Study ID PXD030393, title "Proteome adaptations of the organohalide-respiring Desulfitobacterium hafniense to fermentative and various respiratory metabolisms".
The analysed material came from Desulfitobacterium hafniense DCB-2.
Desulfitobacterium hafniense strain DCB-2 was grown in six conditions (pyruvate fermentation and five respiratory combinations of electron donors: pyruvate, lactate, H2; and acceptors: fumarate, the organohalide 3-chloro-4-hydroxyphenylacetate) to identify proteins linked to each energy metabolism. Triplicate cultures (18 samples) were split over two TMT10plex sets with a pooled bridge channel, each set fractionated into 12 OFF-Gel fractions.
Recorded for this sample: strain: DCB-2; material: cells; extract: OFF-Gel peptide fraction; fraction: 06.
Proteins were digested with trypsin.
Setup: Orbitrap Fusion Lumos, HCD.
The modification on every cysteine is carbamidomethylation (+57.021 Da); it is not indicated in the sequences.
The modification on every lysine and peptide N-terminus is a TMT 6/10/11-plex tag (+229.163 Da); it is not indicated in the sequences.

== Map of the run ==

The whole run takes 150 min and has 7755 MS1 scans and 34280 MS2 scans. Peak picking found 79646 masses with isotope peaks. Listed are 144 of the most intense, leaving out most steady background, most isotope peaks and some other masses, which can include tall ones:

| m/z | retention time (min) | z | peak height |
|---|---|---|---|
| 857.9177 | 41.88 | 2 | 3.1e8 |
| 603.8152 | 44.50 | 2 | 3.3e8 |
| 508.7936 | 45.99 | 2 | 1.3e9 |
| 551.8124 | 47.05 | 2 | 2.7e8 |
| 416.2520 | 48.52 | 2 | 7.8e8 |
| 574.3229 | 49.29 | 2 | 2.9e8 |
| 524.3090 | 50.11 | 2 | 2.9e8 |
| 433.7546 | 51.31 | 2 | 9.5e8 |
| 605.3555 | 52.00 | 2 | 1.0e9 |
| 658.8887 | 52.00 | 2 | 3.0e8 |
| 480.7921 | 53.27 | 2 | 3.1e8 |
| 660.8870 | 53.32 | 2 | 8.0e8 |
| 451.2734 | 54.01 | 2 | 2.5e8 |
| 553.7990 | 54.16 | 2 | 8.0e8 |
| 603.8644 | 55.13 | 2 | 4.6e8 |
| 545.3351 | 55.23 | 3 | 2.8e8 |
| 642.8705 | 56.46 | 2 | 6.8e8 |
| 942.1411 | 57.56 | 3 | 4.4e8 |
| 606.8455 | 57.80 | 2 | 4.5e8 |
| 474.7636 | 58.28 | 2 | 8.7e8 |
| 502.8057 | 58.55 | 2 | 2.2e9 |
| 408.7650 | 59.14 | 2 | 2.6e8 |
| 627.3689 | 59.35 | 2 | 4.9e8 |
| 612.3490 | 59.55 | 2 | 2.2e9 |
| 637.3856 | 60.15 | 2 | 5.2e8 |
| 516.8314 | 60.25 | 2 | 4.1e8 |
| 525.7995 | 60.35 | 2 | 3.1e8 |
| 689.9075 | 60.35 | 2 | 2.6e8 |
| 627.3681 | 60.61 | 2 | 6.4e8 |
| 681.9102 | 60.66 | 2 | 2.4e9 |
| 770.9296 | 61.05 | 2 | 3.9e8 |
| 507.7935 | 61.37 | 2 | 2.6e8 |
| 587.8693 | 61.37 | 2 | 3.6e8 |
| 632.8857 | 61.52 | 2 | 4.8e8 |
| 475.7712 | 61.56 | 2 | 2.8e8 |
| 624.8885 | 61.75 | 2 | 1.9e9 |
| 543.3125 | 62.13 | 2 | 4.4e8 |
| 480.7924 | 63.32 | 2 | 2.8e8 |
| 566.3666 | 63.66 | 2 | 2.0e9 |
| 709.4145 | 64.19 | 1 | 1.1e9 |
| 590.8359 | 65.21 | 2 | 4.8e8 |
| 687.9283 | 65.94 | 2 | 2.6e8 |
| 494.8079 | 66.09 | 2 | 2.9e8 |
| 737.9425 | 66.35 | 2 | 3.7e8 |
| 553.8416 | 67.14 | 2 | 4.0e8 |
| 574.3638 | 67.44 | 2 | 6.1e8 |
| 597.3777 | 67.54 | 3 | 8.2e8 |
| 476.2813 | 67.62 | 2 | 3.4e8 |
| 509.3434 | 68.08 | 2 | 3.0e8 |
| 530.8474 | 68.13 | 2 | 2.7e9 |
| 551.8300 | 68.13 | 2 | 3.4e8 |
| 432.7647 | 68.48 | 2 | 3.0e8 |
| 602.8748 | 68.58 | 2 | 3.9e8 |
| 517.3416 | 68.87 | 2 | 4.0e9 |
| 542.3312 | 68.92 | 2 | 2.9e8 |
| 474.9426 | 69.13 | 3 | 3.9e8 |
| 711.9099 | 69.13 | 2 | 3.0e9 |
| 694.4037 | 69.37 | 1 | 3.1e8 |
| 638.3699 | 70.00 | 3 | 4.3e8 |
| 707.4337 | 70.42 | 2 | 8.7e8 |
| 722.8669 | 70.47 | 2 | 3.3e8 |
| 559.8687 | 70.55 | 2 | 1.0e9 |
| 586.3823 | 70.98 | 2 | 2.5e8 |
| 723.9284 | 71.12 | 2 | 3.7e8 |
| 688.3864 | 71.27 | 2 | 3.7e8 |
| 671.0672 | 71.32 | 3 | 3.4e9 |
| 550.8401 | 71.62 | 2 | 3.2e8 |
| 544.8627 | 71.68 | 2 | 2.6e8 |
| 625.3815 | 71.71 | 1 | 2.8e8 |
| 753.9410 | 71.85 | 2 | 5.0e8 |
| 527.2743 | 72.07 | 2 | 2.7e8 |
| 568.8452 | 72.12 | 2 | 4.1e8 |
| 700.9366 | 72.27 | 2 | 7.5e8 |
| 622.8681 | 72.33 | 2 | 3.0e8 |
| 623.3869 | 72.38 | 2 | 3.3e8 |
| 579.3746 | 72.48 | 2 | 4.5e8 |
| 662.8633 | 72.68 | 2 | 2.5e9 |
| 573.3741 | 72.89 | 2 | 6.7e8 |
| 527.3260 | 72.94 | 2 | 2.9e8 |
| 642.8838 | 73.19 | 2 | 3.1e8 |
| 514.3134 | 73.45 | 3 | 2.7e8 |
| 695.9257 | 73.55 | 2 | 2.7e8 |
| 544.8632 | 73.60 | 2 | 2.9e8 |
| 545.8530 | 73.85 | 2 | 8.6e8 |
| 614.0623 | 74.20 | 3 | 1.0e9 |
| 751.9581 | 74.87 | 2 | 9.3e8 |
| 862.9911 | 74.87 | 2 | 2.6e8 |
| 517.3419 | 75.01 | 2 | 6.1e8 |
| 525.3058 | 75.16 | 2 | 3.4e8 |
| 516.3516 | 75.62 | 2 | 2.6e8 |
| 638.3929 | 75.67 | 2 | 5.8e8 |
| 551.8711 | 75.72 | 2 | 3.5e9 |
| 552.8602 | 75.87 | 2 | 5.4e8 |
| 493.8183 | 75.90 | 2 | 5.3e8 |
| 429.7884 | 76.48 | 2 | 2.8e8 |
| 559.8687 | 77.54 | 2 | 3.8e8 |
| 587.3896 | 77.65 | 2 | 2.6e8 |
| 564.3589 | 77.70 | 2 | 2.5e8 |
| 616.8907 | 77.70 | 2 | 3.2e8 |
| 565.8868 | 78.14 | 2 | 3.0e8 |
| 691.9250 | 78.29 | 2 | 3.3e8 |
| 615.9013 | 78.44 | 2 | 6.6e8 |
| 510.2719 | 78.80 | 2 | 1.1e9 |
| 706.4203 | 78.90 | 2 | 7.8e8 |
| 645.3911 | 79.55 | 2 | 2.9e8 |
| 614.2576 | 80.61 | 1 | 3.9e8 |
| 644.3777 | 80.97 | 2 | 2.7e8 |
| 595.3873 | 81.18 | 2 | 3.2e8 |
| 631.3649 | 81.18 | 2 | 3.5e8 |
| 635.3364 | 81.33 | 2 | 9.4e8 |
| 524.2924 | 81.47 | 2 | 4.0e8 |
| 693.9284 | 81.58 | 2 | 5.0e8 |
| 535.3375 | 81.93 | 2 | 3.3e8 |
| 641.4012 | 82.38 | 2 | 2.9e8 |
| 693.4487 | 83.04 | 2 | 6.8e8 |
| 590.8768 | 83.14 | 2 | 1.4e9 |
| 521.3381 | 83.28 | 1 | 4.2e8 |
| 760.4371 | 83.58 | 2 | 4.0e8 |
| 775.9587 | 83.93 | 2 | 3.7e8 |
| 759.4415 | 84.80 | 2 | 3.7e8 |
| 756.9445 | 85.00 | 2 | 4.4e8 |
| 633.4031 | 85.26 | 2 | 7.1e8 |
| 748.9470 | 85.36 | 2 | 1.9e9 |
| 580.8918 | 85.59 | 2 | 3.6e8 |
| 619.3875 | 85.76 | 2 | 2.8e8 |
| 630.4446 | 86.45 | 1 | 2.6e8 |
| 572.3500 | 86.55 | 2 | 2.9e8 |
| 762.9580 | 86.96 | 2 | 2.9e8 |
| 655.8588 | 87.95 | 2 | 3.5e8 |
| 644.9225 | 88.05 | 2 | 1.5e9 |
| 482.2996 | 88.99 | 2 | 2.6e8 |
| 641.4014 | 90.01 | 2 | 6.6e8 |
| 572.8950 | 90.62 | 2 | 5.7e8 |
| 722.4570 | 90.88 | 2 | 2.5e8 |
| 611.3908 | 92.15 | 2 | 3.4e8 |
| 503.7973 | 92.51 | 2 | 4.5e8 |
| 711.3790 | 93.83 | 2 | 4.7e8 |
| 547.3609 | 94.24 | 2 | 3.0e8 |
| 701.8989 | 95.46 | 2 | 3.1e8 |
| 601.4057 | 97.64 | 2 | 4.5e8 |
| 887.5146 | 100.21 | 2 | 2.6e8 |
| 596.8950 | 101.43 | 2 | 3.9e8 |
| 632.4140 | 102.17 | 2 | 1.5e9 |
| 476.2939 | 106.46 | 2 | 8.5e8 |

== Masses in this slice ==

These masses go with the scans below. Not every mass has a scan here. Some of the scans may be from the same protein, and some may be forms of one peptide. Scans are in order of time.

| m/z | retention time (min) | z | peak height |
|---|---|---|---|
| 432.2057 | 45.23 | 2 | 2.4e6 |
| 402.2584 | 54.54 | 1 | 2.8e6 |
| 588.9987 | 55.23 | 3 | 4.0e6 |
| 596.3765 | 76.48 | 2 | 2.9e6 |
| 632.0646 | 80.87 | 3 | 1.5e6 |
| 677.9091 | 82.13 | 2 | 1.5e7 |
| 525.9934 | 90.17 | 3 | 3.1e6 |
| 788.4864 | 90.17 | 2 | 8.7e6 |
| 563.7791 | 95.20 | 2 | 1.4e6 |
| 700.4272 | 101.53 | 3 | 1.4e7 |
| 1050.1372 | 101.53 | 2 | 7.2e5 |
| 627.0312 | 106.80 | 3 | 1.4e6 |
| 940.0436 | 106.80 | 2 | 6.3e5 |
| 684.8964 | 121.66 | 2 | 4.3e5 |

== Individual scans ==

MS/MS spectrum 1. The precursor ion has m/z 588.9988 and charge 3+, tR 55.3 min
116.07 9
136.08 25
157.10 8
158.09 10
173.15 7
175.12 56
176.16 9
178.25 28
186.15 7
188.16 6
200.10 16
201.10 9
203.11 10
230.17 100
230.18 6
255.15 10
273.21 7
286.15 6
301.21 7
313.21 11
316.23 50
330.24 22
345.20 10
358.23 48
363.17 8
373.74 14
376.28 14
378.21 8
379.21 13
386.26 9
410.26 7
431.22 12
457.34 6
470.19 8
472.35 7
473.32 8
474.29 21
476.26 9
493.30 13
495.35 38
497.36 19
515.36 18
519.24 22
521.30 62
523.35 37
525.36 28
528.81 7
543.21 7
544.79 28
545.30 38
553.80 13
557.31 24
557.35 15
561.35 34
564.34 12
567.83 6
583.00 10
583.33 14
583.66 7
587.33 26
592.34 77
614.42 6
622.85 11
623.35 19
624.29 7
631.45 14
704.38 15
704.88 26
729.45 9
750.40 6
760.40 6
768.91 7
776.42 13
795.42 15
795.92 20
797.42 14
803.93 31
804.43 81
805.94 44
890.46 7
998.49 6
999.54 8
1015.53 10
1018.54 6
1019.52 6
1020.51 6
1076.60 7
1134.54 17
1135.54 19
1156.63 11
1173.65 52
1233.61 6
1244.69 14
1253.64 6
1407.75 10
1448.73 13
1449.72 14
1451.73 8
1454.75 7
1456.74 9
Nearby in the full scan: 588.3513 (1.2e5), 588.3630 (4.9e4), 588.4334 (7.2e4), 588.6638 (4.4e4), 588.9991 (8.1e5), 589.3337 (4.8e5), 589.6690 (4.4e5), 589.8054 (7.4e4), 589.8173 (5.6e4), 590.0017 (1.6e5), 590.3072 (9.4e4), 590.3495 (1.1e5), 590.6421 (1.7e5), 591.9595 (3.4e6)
Likeliest peptide: QYAPSNEDVKR
ID confidence: very high, 99%
Protein: Abortive phage infection protein C-terminal domain-containing protein (Dhaf_2826, B8FXD1)
Fragment assignments: [(175.12, "y1"), (631.45, "y3"), (316.23, "y3++"), (373.74, "y4++"), (1076.60, "y7"), (1173.65, "y8"), (587.33, "y8++"), (1244.69, "y9"), (622.85, "y9++"), (1407.75, "y10"), (704.38, "y10++"), (358.23, "b1"), (521.30, "b2"), (592.34, "b3"), (776.42, "b5"), (890.46, "b6"), (1134.54, "b8"), (1233.61, "b9"), (158.09, "y1-NH3"), (515.36, "y2-NH3"), (614.42, "y3-NH3"), (729.45, "y4-NH3"), (1156.63, "y8-NH3"), (330.24, "a1"), (493.30, "a2"), (564.34, "a3"), (583.00, "prec-H2O+++"), (543.21, "int. PSNED"), (136.08, "imm. Y"), (230.17, "intact tag"), (583.33, "prec-H2O+++ iso1"), (704.88, "y10++ iso1"), (1135.54, "b8 iso1")]

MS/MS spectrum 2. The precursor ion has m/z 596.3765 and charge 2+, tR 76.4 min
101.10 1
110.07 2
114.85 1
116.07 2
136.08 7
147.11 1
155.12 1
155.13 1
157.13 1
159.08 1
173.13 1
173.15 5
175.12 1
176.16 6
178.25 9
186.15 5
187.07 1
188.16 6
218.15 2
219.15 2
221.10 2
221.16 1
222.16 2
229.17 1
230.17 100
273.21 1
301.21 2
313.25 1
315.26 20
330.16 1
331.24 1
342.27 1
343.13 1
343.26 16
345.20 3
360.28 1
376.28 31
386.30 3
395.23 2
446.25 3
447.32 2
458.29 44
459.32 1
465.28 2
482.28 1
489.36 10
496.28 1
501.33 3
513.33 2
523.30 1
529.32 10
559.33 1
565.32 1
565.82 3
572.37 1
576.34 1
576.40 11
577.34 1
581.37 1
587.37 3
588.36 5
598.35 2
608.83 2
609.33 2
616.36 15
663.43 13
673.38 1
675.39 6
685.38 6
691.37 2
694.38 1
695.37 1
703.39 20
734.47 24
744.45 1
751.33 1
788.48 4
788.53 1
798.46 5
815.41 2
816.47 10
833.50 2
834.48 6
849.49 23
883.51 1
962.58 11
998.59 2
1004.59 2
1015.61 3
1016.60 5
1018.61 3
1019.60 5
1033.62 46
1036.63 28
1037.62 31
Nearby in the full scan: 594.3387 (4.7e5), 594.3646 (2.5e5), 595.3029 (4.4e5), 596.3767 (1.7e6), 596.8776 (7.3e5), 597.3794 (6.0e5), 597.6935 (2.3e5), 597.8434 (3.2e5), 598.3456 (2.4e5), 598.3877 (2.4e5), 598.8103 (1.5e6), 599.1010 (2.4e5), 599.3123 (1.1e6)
Likeliest peptide: IDASSLK
ID confidence: very high, 99%
Protein: Abortive phage infection protein C-terminal domain-containing protein (Dhaf_2826, B8FXD1)
Fragment assignments: [(376.28, "y1"), (489.36, "y2"), (576.40, "y3"), (663.43, "y4"), (734.47, "y5"), (849.49, "y6"), (343.26, "b1"), (458.29, "b2"), (529.32, "b3"), (616.36, "b4"), (703.39, "b5"), (816.47, "b6"), (598.35, "b4-H2O"), (685.38, "b5-H2O"), (798.46, "b6-H2O"), (315.26, "a1"), (501.33, "a3"), (588.36, "a4"), (675.39, "a5"), (788.48, "a6"), (587.37, "prec-H2O++"), (159.08, "int. AS"), (187.07, "int. DA"), (230.17, "intact tag")]

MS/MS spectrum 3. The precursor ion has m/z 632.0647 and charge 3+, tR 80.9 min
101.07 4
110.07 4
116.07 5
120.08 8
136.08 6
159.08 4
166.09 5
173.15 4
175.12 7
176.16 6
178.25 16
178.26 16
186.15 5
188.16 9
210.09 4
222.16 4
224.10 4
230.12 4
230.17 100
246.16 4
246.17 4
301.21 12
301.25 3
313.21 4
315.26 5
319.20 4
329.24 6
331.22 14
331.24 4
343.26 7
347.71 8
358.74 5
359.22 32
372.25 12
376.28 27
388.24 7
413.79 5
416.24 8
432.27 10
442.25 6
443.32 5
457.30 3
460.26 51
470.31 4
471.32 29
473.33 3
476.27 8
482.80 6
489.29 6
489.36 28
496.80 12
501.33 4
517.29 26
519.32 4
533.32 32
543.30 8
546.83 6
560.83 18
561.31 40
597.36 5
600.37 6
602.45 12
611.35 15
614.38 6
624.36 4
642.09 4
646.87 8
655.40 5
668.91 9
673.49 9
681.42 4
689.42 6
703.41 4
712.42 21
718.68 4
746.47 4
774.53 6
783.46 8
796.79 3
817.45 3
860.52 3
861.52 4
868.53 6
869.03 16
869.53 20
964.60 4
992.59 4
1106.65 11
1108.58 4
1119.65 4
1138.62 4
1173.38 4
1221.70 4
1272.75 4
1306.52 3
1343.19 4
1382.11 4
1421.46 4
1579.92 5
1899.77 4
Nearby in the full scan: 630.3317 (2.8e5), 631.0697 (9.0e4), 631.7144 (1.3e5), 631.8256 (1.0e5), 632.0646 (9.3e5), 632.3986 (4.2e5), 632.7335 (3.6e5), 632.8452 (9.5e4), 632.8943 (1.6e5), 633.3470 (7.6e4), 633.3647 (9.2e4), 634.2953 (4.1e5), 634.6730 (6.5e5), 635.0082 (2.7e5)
Likeliest peptide: EKFEQTAILK
ID confidence: very high, 99%
Protein: Abortive phage infection protein C-terminal domain-containing protein (Dhaf_2826, B8FXD1)
Fragment assignments: [(376.28, "y1"), (489.36, "y2"), (602.45, "y3"), (673.49, "y4"), (774.53, "y5"), (359.22, "b1"), (358.74, "b2++"), (992.59, "b4"), (496.80, "b4++"), (560.83, "b5++"), (1221.70, "b6"), (611.35, "b6++"), (646.87, "b7++"), (703.41, "b8++"), (331.22, "a1"), (964.60, "a4"), (101.07, "imm. Q"), (120.08, "imm. F"), (230.17, "intact tag")]

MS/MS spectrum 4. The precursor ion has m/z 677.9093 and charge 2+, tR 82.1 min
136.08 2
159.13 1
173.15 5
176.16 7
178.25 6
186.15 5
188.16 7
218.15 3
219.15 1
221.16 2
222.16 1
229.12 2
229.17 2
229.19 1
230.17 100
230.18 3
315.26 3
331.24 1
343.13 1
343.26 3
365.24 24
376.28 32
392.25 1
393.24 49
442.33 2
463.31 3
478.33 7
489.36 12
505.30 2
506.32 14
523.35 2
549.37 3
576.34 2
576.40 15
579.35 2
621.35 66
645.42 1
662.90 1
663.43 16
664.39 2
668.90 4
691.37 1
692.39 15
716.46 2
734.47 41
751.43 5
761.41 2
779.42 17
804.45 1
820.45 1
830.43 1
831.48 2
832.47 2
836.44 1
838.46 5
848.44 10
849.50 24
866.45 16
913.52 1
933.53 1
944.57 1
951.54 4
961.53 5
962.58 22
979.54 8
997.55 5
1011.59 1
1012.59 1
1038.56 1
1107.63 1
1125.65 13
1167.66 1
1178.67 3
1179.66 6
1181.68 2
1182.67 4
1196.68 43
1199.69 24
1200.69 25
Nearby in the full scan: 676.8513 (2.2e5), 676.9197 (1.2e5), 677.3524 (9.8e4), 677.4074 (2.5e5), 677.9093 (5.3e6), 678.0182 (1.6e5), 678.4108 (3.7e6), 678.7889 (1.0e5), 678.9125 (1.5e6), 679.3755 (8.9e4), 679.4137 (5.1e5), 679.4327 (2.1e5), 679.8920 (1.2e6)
Against scan 2, the neutral mass is about 163.07 Da heavier. Recurring here: that scan's y1, y2, y3, y4, y5 and y6. Moved by the same mass: scan 2's b1 to 506.32 (b2 here), b2 to 621.35 (b3 here), b3 to 692.39 (b4 here), b4 to 779.42 (b5 here), b5 to 866.45 (b6 here).
Likeliest peptide: YIDASSLK
ID confidence: very high, 99%
Protein: Abortive phage infection protein C-terminal domain-containing protein (Dhaf_2826, B8FXD1)
Fragment assignments: [(376.28, "y1"), (489.36, "y2"), (576.40, "y3"), (663.43, "y4"), (734.47, "y5"), (849.50, "y6"), (962.58, "y7"), (393.24, "b1"), (506.32, "b2"), (621.35, "b3"), (692.39, "b4"), (779.42, "b5"), (866.45, "b6"), (979.54, "b7"), (645.42, "y4-H2O"), (716.46, "y5-H2O"), (831.48, "y6-H2O"), (832.47, "y6-NH3"), (944.57, "y7-H2O"), (761.41, "b5-H2O"), (848.44, "b6-H2O"), (961.53, "b7-H2O"), (365.24, "a1"), (478.33, "a2"), (664.39, "a4"), (751.43, "a5"), (838.46, "a6"), (951.54, "a7"), (668.90, "prec-H2O++"), (229.12, "int. ID"), (136.08, "imm. Y"), (230.17, "intact tag")]

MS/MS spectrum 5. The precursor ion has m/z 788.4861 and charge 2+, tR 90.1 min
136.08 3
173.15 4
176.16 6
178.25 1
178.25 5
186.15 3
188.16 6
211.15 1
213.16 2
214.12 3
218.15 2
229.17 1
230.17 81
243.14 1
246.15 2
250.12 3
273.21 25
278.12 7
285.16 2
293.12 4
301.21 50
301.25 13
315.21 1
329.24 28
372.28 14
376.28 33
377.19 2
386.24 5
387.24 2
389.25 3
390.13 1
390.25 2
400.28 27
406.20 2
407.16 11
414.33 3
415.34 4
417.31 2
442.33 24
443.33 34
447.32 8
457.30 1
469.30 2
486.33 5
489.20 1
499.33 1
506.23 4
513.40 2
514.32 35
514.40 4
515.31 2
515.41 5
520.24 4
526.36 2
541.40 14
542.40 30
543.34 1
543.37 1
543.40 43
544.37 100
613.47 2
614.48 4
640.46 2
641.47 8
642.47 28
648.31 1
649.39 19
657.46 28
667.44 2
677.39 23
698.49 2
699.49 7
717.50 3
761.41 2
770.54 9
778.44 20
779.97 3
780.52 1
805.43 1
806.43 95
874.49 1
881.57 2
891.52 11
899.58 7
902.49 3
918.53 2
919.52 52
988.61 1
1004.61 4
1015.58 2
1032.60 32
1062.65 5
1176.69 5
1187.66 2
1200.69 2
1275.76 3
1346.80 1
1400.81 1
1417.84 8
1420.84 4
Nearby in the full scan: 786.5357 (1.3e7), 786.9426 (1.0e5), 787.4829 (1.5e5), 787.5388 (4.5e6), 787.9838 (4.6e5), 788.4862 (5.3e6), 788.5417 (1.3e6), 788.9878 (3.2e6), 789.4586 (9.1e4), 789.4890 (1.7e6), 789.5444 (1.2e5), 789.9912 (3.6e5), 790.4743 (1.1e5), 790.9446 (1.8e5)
Likeliest peptide: AVNYEILPAK
ID confidence: very high, 99%
Protein: Abortive phage infection protein C-terminal domain-containing protein (Dhaf_2826, B8FXD1)
Fragment assignments: [(376.28, "y1"), (447.32, "y2"), (544.37, "y3"), (657.46, "y4"), (770.54, "y5"), (899.58, "y6"), (1062.65, "y7"), (1176.69, "y8"), (1275.76, "y9"), (301.21, "b1"), (400.28, "b2"), (514.32, "b3"), (677.39, "b4"), (806.43, "b5"), (919.52, "b6"), (1032.60, "b7"), (1200.69, "b9"), (526.36, "y3-H2O"), (881.57, "y6-H2O"), (902.49, "b6-NH3"), (1015.58, "b7-NH3"), (273.21, "a1"), (372.28, "a2"), (486.33, "a3"), (649.39, "a4"), (778.44, "a5"), (891.52, "a6"), (1004.61, "a7"), (779.97, "prec-NH3++"), (211.15, "int. LP"), (214.12, "int. VN"), (243.14, "int. EI"), (250.12, "int. NY-CO"), (278.12, "int. NY"), (293.12, "int. YE"), (377.19, "int. VNY"), (406.20, "int. YEI"), (407.16, "int. NYE"), (506.23, "int. VNYE"), (520.24, "int. NYEI"), (136.08, "imm. Y"), (230.17, "intact tag")]

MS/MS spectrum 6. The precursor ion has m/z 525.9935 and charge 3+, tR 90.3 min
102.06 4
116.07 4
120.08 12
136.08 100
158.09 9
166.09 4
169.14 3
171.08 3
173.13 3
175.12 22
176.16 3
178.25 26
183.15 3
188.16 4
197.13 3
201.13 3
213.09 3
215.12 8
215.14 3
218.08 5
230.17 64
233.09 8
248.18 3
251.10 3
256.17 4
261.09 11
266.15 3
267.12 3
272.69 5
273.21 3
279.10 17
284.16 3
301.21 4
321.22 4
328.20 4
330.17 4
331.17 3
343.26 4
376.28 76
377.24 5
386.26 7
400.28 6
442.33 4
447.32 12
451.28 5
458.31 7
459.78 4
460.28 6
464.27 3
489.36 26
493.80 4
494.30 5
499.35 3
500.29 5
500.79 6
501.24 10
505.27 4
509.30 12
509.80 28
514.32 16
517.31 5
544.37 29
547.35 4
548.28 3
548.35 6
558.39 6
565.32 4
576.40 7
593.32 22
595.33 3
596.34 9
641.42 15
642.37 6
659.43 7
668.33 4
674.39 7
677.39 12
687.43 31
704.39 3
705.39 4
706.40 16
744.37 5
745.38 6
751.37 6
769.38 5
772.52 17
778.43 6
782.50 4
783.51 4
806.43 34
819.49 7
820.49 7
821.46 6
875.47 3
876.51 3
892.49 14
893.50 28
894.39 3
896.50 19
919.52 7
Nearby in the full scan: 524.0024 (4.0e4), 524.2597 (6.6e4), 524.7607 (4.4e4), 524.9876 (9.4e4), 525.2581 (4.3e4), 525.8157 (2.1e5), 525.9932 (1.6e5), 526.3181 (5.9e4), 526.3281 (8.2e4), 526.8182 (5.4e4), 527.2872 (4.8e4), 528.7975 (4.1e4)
The same neutral mass as scan 5, at another charge and at about the same time. The peaks in common include scan 5's b2, b3, b4, b5, b6, y1, y2 and y3.
Likeliest peptide: AVNYEILPAK
ID confidence: very high, 99%
Protein: Abortive phage infection protein C-terminal domain-containing protein (Dhaf_2826, B8FXD1)
Fragment assignments: [(376.28, "y1"), (447.32, "y2"), (544.37, "y3"), (272.69, "y3++"), (301.21, "b1"), (400.28, "b2"), (514.32, "b3"), (677.39, "b4"), (806.43, "b5"), (919.52, "b6"), (273.21, "a1"), (778.43, "a5"), (102.06, "imm. E"), (136.08, "imm. Y"), (230.17, "intact tag")]
Probable second peptide in the scan: FSELLGR [z=2] - y1 175.12, y4 458.31, b2 464.27, b3 593.32, y6 674.39, b4 706.40, b5 819.49, b6 876.51

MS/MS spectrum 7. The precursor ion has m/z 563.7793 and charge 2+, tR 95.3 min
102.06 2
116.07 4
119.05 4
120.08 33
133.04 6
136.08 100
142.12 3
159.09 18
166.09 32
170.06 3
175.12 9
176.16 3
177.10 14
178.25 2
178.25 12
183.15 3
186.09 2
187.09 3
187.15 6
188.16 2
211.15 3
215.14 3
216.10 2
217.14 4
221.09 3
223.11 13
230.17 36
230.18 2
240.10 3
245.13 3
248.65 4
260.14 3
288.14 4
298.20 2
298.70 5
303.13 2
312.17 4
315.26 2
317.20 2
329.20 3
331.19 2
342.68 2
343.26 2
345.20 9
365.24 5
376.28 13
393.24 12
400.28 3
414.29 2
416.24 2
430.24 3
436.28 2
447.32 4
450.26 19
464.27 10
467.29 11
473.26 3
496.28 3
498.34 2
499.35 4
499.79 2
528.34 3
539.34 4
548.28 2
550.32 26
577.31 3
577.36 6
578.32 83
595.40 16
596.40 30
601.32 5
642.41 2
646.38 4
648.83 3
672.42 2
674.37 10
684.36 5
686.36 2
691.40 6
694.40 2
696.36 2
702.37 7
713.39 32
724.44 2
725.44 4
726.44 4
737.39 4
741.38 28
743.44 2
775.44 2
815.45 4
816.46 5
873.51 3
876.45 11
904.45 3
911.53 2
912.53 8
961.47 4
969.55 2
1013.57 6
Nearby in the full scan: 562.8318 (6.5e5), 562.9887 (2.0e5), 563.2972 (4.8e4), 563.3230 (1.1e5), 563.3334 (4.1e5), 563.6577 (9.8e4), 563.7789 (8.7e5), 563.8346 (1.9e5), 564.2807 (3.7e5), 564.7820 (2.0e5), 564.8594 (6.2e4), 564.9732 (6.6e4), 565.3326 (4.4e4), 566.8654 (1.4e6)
Likeliest peptide: YGQYYGF
ID confidence: high, 95%
Protein: Abortive phage infection protein C-terminal domain-containing protein (Dhaf_2826, B8FXD1)
Fragment assignments: [(166.09, "y1"), (223.11, "y2"), (393.24, "b1"), (450.26, "b2"), (578.32, "b3"), (741.38, "b4"), (904.45, "b5"), (961.47, "b6"), (365.24, "a1"), (550.32, "a3"), (713.39, "a4"), (876.45, "a5"), (186.09, "int. GQ"), (221.09, "int. YG"), (120.08, "imm. F"), (136.08, "imm. Y"), (230.17, "intact tag")]

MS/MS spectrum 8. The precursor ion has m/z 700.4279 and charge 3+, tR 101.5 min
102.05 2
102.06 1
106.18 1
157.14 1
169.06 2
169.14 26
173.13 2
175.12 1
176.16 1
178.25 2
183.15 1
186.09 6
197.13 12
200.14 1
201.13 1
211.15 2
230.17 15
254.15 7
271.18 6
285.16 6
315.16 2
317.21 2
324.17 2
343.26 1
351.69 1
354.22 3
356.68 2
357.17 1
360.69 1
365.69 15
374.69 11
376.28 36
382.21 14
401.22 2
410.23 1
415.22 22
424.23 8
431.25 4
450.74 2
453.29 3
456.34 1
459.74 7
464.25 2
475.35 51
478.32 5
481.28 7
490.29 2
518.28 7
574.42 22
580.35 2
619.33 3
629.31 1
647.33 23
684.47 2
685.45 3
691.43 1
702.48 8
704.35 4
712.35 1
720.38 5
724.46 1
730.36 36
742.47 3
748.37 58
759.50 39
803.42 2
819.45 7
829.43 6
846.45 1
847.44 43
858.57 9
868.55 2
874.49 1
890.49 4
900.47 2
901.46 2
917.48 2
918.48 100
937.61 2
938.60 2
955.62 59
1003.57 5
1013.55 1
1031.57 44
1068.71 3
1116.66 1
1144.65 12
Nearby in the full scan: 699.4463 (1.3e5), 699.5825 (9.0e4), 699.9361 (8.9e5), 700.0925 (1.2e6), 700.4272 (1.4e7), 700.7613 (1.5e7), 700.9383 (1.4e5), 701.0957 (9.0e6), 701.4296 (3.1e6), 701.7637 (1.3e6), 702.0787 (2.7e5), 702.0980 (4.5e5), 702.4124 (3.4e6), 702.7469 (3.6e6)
Likeliest peptide: SNSETVALLPVGQVVK
ID confidence: very high, 99%
Protein: Abortive phage infection protein C-terminal domain-containing protein (Dhaf_2826, B8FXD1)
Fragment assignments: [(376.28, "y1"), (475.35, "y2"), (574.42, "y3"), (702.48, "y4"), (759.50, "y5"), (858.57, "y6"), (955.62, "y7"), (478.32, "y7++"), (1068.71, "y8"), (317.21, "b1"), (431.25, "b2"), (518.28, "b3"), (647.33, "b4"), (748.37, "b5"), (847.44, "b6"), (918.48, "b7"), (1031.57, "b8"), (1144.65, "b9"), (684.47, "y4-H2O"), (685.45, "y4-NH3"), (742.47, "y5-NH3"), (938.60, "y7-NH3"), (629.31, "b4-H2O"), (730.36, "b5-H2O"), (829.43, "b6-H2O"), (900.47, "b7-H2O"), (901.46, "b7-NH3"), (1013.55, "b8-H2O"), (490.29, "a3"), (619.33, "a4"), (720.38, "a5"), (819.45, "a6"), (890.49, "a7"), (1003.57, "a8"), (1116.66, "a9"), (169.14, "int. PV-CO"), (173.13, "int. TV-CO"), (183.15, "int. LP-CO"), (186.09, "int. GQ"), (197.13, "int. PV"), (201.13, "int. TV"), (211.15, "int. LP"), (254.15, "int. PVG"), (285.16, "int. VGQ"), (382.21, "int. PVGQ"), (481.28, "int. PVGQV"), (580.35, "int. PVGQVV"), (102.06, "imm. E"), (230.17, "intact tag")]

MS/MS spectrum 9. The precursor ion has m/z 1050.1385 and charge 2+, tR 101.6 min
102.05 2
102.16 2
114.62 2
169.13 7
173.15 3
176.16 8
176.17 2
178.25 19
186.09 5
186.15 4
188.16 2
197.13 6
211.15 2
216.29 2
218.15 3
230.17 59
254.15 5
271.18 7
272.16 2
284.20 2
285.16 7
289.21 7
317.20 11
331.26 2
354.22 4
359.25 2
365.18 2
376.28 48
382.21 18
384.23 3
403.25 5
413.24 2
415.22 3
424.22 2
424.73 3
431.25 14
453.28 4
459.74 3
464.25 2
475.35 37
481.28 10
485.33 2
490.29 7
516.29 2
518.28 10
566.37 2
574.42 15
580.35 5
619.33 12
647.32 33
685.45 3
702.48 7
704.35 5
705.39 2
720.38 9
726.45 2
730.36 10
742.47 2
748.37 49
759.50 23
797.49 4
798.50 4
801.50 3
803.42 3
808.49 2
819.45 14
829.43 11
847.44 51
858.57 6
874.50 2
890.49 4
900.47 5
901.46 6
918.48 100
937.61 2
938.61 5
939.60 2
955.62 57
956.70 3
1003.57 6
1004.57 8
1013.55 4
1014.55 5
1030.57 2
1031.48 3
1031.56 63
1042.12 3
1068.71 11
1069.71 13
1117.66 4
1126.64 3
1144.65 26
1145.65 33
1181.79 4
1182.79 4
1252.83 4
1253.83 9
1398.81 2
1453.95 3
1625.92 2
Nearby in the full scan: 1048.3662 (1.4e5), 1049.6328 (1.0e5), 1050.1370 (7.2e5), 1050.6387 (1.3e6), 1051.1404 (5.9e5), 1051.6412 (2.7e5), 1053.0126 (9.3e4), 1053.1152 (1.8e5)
Same neutral mass as scan 8, in a different charge state and at about the same time. Shared peaks include that scan's y1, y2, y3, y4, y5, y6, y7 and y8.
Likeliest peptide: SNSETVALLPVGQVVK
ID confidence: very high, 99%
Protein: Abortive phage infection protein C-terminal domain-containing protein (Dhaf_2826, B8FXD1)
Fragment assignments: [(376.28, "y1"), (475.35, "y2"), (574.42, "y3"), (702.48, "y4"), (759.50, "y5"), (858.57, "y6"), (955.62, "y7"), (1068.71, "y8"), (1181.79, "y9"), (1252.83, "y10"), (317.20, "b1"), (431.25, "b2"), (518.28, "b3"), (647.32, "b4"), (748.37, "b5"), (847.44, "b6"), (918.48, "b7"), (1031.56, "b8"), (1144.65, "b9"), (359.25, "y1-NH3"), (685.45, "y4-NH3"), (742.47, "y5-NH3"), (413.24, "b2-H2O"), (730.36, "b5-H2O"), (829.43, "b6-H2O"), (900.47, "b7-H2O"), (1013.55, "b8-H2O"), (1126.64, "b9-H2O"), (289.21, "a1"), (403.25, "a2"), (490.29, "a3"), (619.33, "a4"), (720.38, "a5"), (819.45, "a6"), (890.49, "a7"), (1003.57, "a8"), (169.13, "int. PV-CO"), (186.09, "int. GQ"), (197.13, "int. PV"), (211.15, "int. LP"), (254.15, "int. PVG"), (272.16, "int. TVA"), (284.20, "int. VAL"), (285.16, "int. VGQ"), (382.21, "int. PVGQ"), (384.23, "int. VGQV"), (481.28, "int. PVGQV"), (580.35, "int. PVGQVV"), (230.17, "intact tag"), (1004.57, "a8 iso1"), (1014.55, "b8-H2O iso1"), (1069.71, "y8 iso1"), (1145.65, "b9 iso1"), (1182.79, "y9 iso1")]

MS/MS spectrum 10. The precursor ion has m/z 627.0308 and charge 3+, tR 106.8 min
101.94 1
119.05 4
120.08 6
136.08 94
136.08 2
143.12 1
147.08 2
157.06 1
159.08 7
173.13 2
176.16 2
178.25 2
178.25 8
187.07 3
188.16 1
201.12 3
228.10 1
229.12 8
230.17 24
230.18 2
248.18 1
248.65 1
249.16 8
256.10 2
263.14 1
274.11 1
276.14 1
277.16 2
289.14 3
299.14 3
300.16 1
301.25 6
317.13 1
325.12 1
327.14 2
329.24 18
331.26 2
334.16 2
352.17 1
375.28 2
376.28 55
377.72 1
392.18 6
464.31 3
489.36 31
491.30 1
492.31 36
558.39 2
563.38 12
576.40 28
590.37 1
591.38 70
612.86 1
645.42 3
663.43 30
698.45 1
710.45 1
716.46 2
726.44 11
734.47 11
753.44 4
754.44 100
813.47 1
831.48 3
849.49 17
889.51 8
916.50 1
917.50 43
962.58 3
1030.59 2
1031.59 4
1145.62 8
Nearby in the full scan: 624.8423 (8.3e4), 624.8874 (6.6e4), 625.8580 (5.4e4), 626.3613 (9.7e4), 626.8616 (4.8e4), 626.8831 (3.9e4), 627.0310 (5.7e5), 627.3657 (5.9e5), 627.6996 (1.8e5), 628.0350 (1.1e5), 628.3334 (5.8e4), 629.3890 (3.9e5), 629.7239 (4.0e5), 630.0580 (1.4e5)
Against scan 4, the neutral mass is about 524.27 Da heavier. Shared peaks include scan 4's y1, y2, y3, y4, y5, y6 and y7. Moved by the same mass: that scan's b1 to 917.50 (b5 here), b2 to 1030.59 (b6 here), b3 to 1145.62 (b7 here).
Likeliest peptide: VYVYYIDASSLK
ID confidence: very high, 99%
Protein: Abortive phage infection protein C-terminal domain-containing protein (Dhaf_2826, B8FXD1)
Fragment assignments: [(376.28, "y1"), (489.36, "y2"), (576.40, "y3"), (663.43, "y4"), (734.47, "y5"), (849.49, "y6"), (962.58, "y7"), (329.24, "b1"), (492.31, "b2"), (591.38, "b3"), (754.44, "b4"), (917.50, "b5"), (1030.59, "b6"), (1145.62, "b7"), (558.39, "y3-H2O"), (645.42, "y4-H2O"), (716.46, "y5-H2O"), (831.48, "y6-H2O"), (301.25, "a1"), (464.31, "a2"), (563.38, "a3"), (726.44, "a4"), (889.51, "a5"), (159.08, "int. AS"), (173.13, "int. SL-CO"), (187.07, "int. DA"), (201.12, "int. SL"), (229.12, "int. ID"), (249.16, "int. YI-CO"), (256.10, "int. DAS-H2O"), (263.14, "int. YV"), (274.11, "int. DAS"), (277.16, "int. YI"), (299.14, "int. YY-CO"), (300.16, "int. IDA"), (327.14, "int. YY"), (392.18, "int. YID"), (136.08, "imm. Y"), (230.17, "intact tag")]

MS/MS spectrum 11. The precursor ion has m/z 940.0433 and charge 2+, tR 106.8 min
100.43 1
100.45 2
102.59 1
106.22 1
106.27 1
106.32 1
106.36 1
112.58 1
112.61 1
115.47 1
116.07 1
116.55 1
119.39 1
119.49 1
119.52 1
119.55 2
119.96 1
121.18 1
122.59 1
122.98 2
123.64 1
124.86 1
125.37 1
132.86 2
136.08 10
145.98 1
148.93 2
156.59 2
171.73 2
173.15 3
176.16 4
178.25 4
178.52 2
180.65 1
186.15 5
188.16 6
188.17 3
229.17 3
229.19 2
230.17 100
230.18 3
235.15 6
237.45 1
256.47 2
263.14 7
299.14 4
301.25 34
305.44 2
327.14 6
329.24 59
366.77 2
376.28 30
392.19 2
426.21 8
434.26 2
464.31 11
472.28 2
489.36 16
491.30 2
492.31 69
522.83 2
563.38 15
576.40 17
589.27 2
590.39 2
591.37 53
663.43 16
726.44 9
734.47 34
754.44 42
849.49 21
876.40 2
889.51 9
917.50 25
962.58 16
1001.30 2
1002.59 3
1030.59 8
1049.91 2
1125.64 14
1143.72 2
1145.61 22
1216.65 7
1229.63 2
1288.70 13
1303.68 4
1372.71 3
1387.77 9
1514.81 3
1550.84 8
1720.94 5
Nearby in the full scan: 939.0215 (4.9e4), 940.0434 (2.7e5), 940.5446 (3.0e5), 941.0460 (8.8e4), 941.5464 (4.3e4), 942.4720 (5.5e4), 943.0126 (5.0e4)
Same neutral mass as scan 10, in a different charge state and at about the same time. The peaks in common include that scan's b7, y1, y2, y3, y4, y5, y6 and y7.
Likeliest peptide: VYVYYIDASSLK
ID confidence: very high, 99%
Protein: Abortive phage infection protein C-terminal domain-containing protein (Dhaf_2826, B8FXD1)
Fragment assignments: [(376.28, "y1"), (489.36, "y2"), (576.40, "y3"), (663.43, "y4"), (734.47, "y5"), (849.49, "y6"), (962.58, "y7"), (1125.64, "y8"), (1288.70, "y9"), (1387.77, "y10"), (1550.84, "y11"), (329.24, "b1"), (492.31, "b2"), (591.37, "b3"), (754.44, "b4"), (917.50, "b5"), (1030.59, "b6"), (1145.61, "b7"), (1216.65, "b8"), (1303.68, "b9"), (1372.71, "b10-H2O"), (301.25, "a1"), (464.31, "a2"), (563.38, "a3"), (726.44, "a4"), (889.51, "a5"), (1002.59, "a6"), (235.15, "int. YV-CO"), (263.14, "int. YV"), (299.14, "int. YY-CO"), (327.14, "int. YY"), (392.19, "int. YID"), (426.21, "int. YVY"), (589.27, "int. YVYY"), (136.08, "imm. Y"), (230.17, "intact tag")]

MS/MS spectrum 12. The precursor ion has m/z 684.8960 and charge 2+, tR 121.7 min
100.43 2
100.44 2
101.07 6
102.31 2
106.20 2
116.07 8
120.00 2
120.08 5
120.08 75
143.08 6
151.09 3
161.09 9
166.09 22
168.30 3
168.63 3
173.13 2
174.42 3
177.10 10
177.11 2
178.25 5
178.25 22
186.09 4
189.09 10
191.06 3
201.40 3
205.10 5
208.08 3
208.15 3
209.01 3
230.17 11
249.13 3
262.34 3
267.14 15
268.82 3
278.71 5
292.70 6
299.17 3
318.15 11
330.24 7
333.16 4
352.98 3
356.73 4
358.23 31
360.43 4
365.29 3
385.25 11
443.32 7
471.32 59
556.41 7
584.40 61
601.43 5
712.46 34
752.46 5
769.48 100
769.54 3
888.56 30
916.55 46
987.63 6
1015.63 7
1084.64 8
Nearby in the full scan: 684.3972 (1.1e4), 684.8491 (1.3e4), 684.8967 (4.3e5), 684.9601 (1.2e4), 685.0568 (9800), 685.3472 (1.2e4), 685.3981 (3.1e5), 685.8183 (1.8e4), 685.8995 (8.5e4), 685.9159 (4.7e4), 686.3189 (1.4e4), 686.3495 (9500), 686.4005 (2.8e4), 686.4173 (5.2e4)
Likeliest peptide: QLIQGFVSTF
ID confidence: very high, 99%
Protein: Abortive phage infection protein C-terminal domain-containing protein (Dhaf_2826, B8FXD1)
Fragment assignments: [(166.09, "y1"), (267.14, "y2"), (358.23, "b1"), (471.32, "b2"), (584.40, "b3"), (712.46, "b4"), (769.48, "b5"), (916.55, "b6"), (1015.63, "b7"), (249.13, "y2-H2O"), (752.46, "b5-NH3"), (1084.64, "b8-H2O"), (330.24, "a1"), (443.32, "a2"), (556.41, "a3"), (888.56, "a6"), (987.63, "a7"), (161.09, "int. ST-CO"), (177.10, "int. GF-CO"), (186.09, "int. QG"), (189.09, "int. ST"), (205.10, "int. GF"), (299.17, "int. IQG"), (333.16, "int. QGF"), (101.07, "imm. Q"), (120.08, "imm. F"), (230.17, "intact tag")]

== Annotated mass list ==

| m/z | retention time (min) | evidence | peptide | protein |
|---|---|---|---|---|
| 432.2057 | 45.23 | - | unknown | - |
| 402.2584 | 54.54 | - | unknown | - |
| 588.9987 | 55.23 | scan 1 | QYAPSNEDVKR | Abortive phage infection protein C-terminal domain-containing protein (B8FXD1) |
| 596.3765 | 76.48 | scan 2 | IDASSLK | Abortive phage infection protein C-terminal domain-containing protein (B8FXD1) |
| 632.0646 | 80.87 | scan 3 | EKFEQTAILK | Abortive phage infection protein C-terminal domain-containing protein (B8FXD1) |
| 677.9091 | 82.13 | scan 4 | YIDASSLK | Abortive phage infection protein C-terminal domain-containing protein (B8FXD1) |
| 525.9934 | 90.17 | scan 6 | AVNYEILPAK | Abortive phage infection protein C-terminal domain-containing protein (B8FXD1) |
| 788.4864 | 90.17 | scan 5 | AVNYEILPAK | Abortive phage infection protein C-terminal domain-containing protein (B8FXD1) |
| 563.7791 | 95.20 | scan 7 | YGQYYGF | Abortive phage infection protein C-terminal domain-containing protein (B8FXD1) |
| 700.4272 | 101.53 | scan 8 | SNSETVALLPVGQVVK | Abortive phage infection protein C-terminal domain-containing protein (B8FXD1) |
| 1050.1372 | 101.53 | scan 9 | SNSETVALLPVGQVVK | Abortive phage infection protein C-terminal domain-containing protein (B8FXD1) |
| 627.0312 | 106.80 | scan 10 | VYVYYIDASSLK | Abortive phage infection protein C-terminal domain-containing protein (B8FXD1) |
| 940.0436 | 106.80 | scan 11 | VYVYYIDASSLK | Abortive phage infection protein C-terminal domain-containing protein (B8FXD1) |
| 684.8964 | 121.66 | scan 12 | QLIQGFVSTF | Abortive phage infection protein C-terminal domain-containing protein (B8FXD1) |

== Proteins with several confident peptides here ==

- Scans 1, 2, 3, 4, 5, 6, 7, 8, 9, 10, 11 and 12: 9 peptides of Abortive phage infection protein C-terminal domain-containing protein (Dhaf_2826, B8FXD1). These scans cover residues 106-115, 128-138, 197-208, 425-434, 581-596, 602-608 and 635-644 of its 659 residues.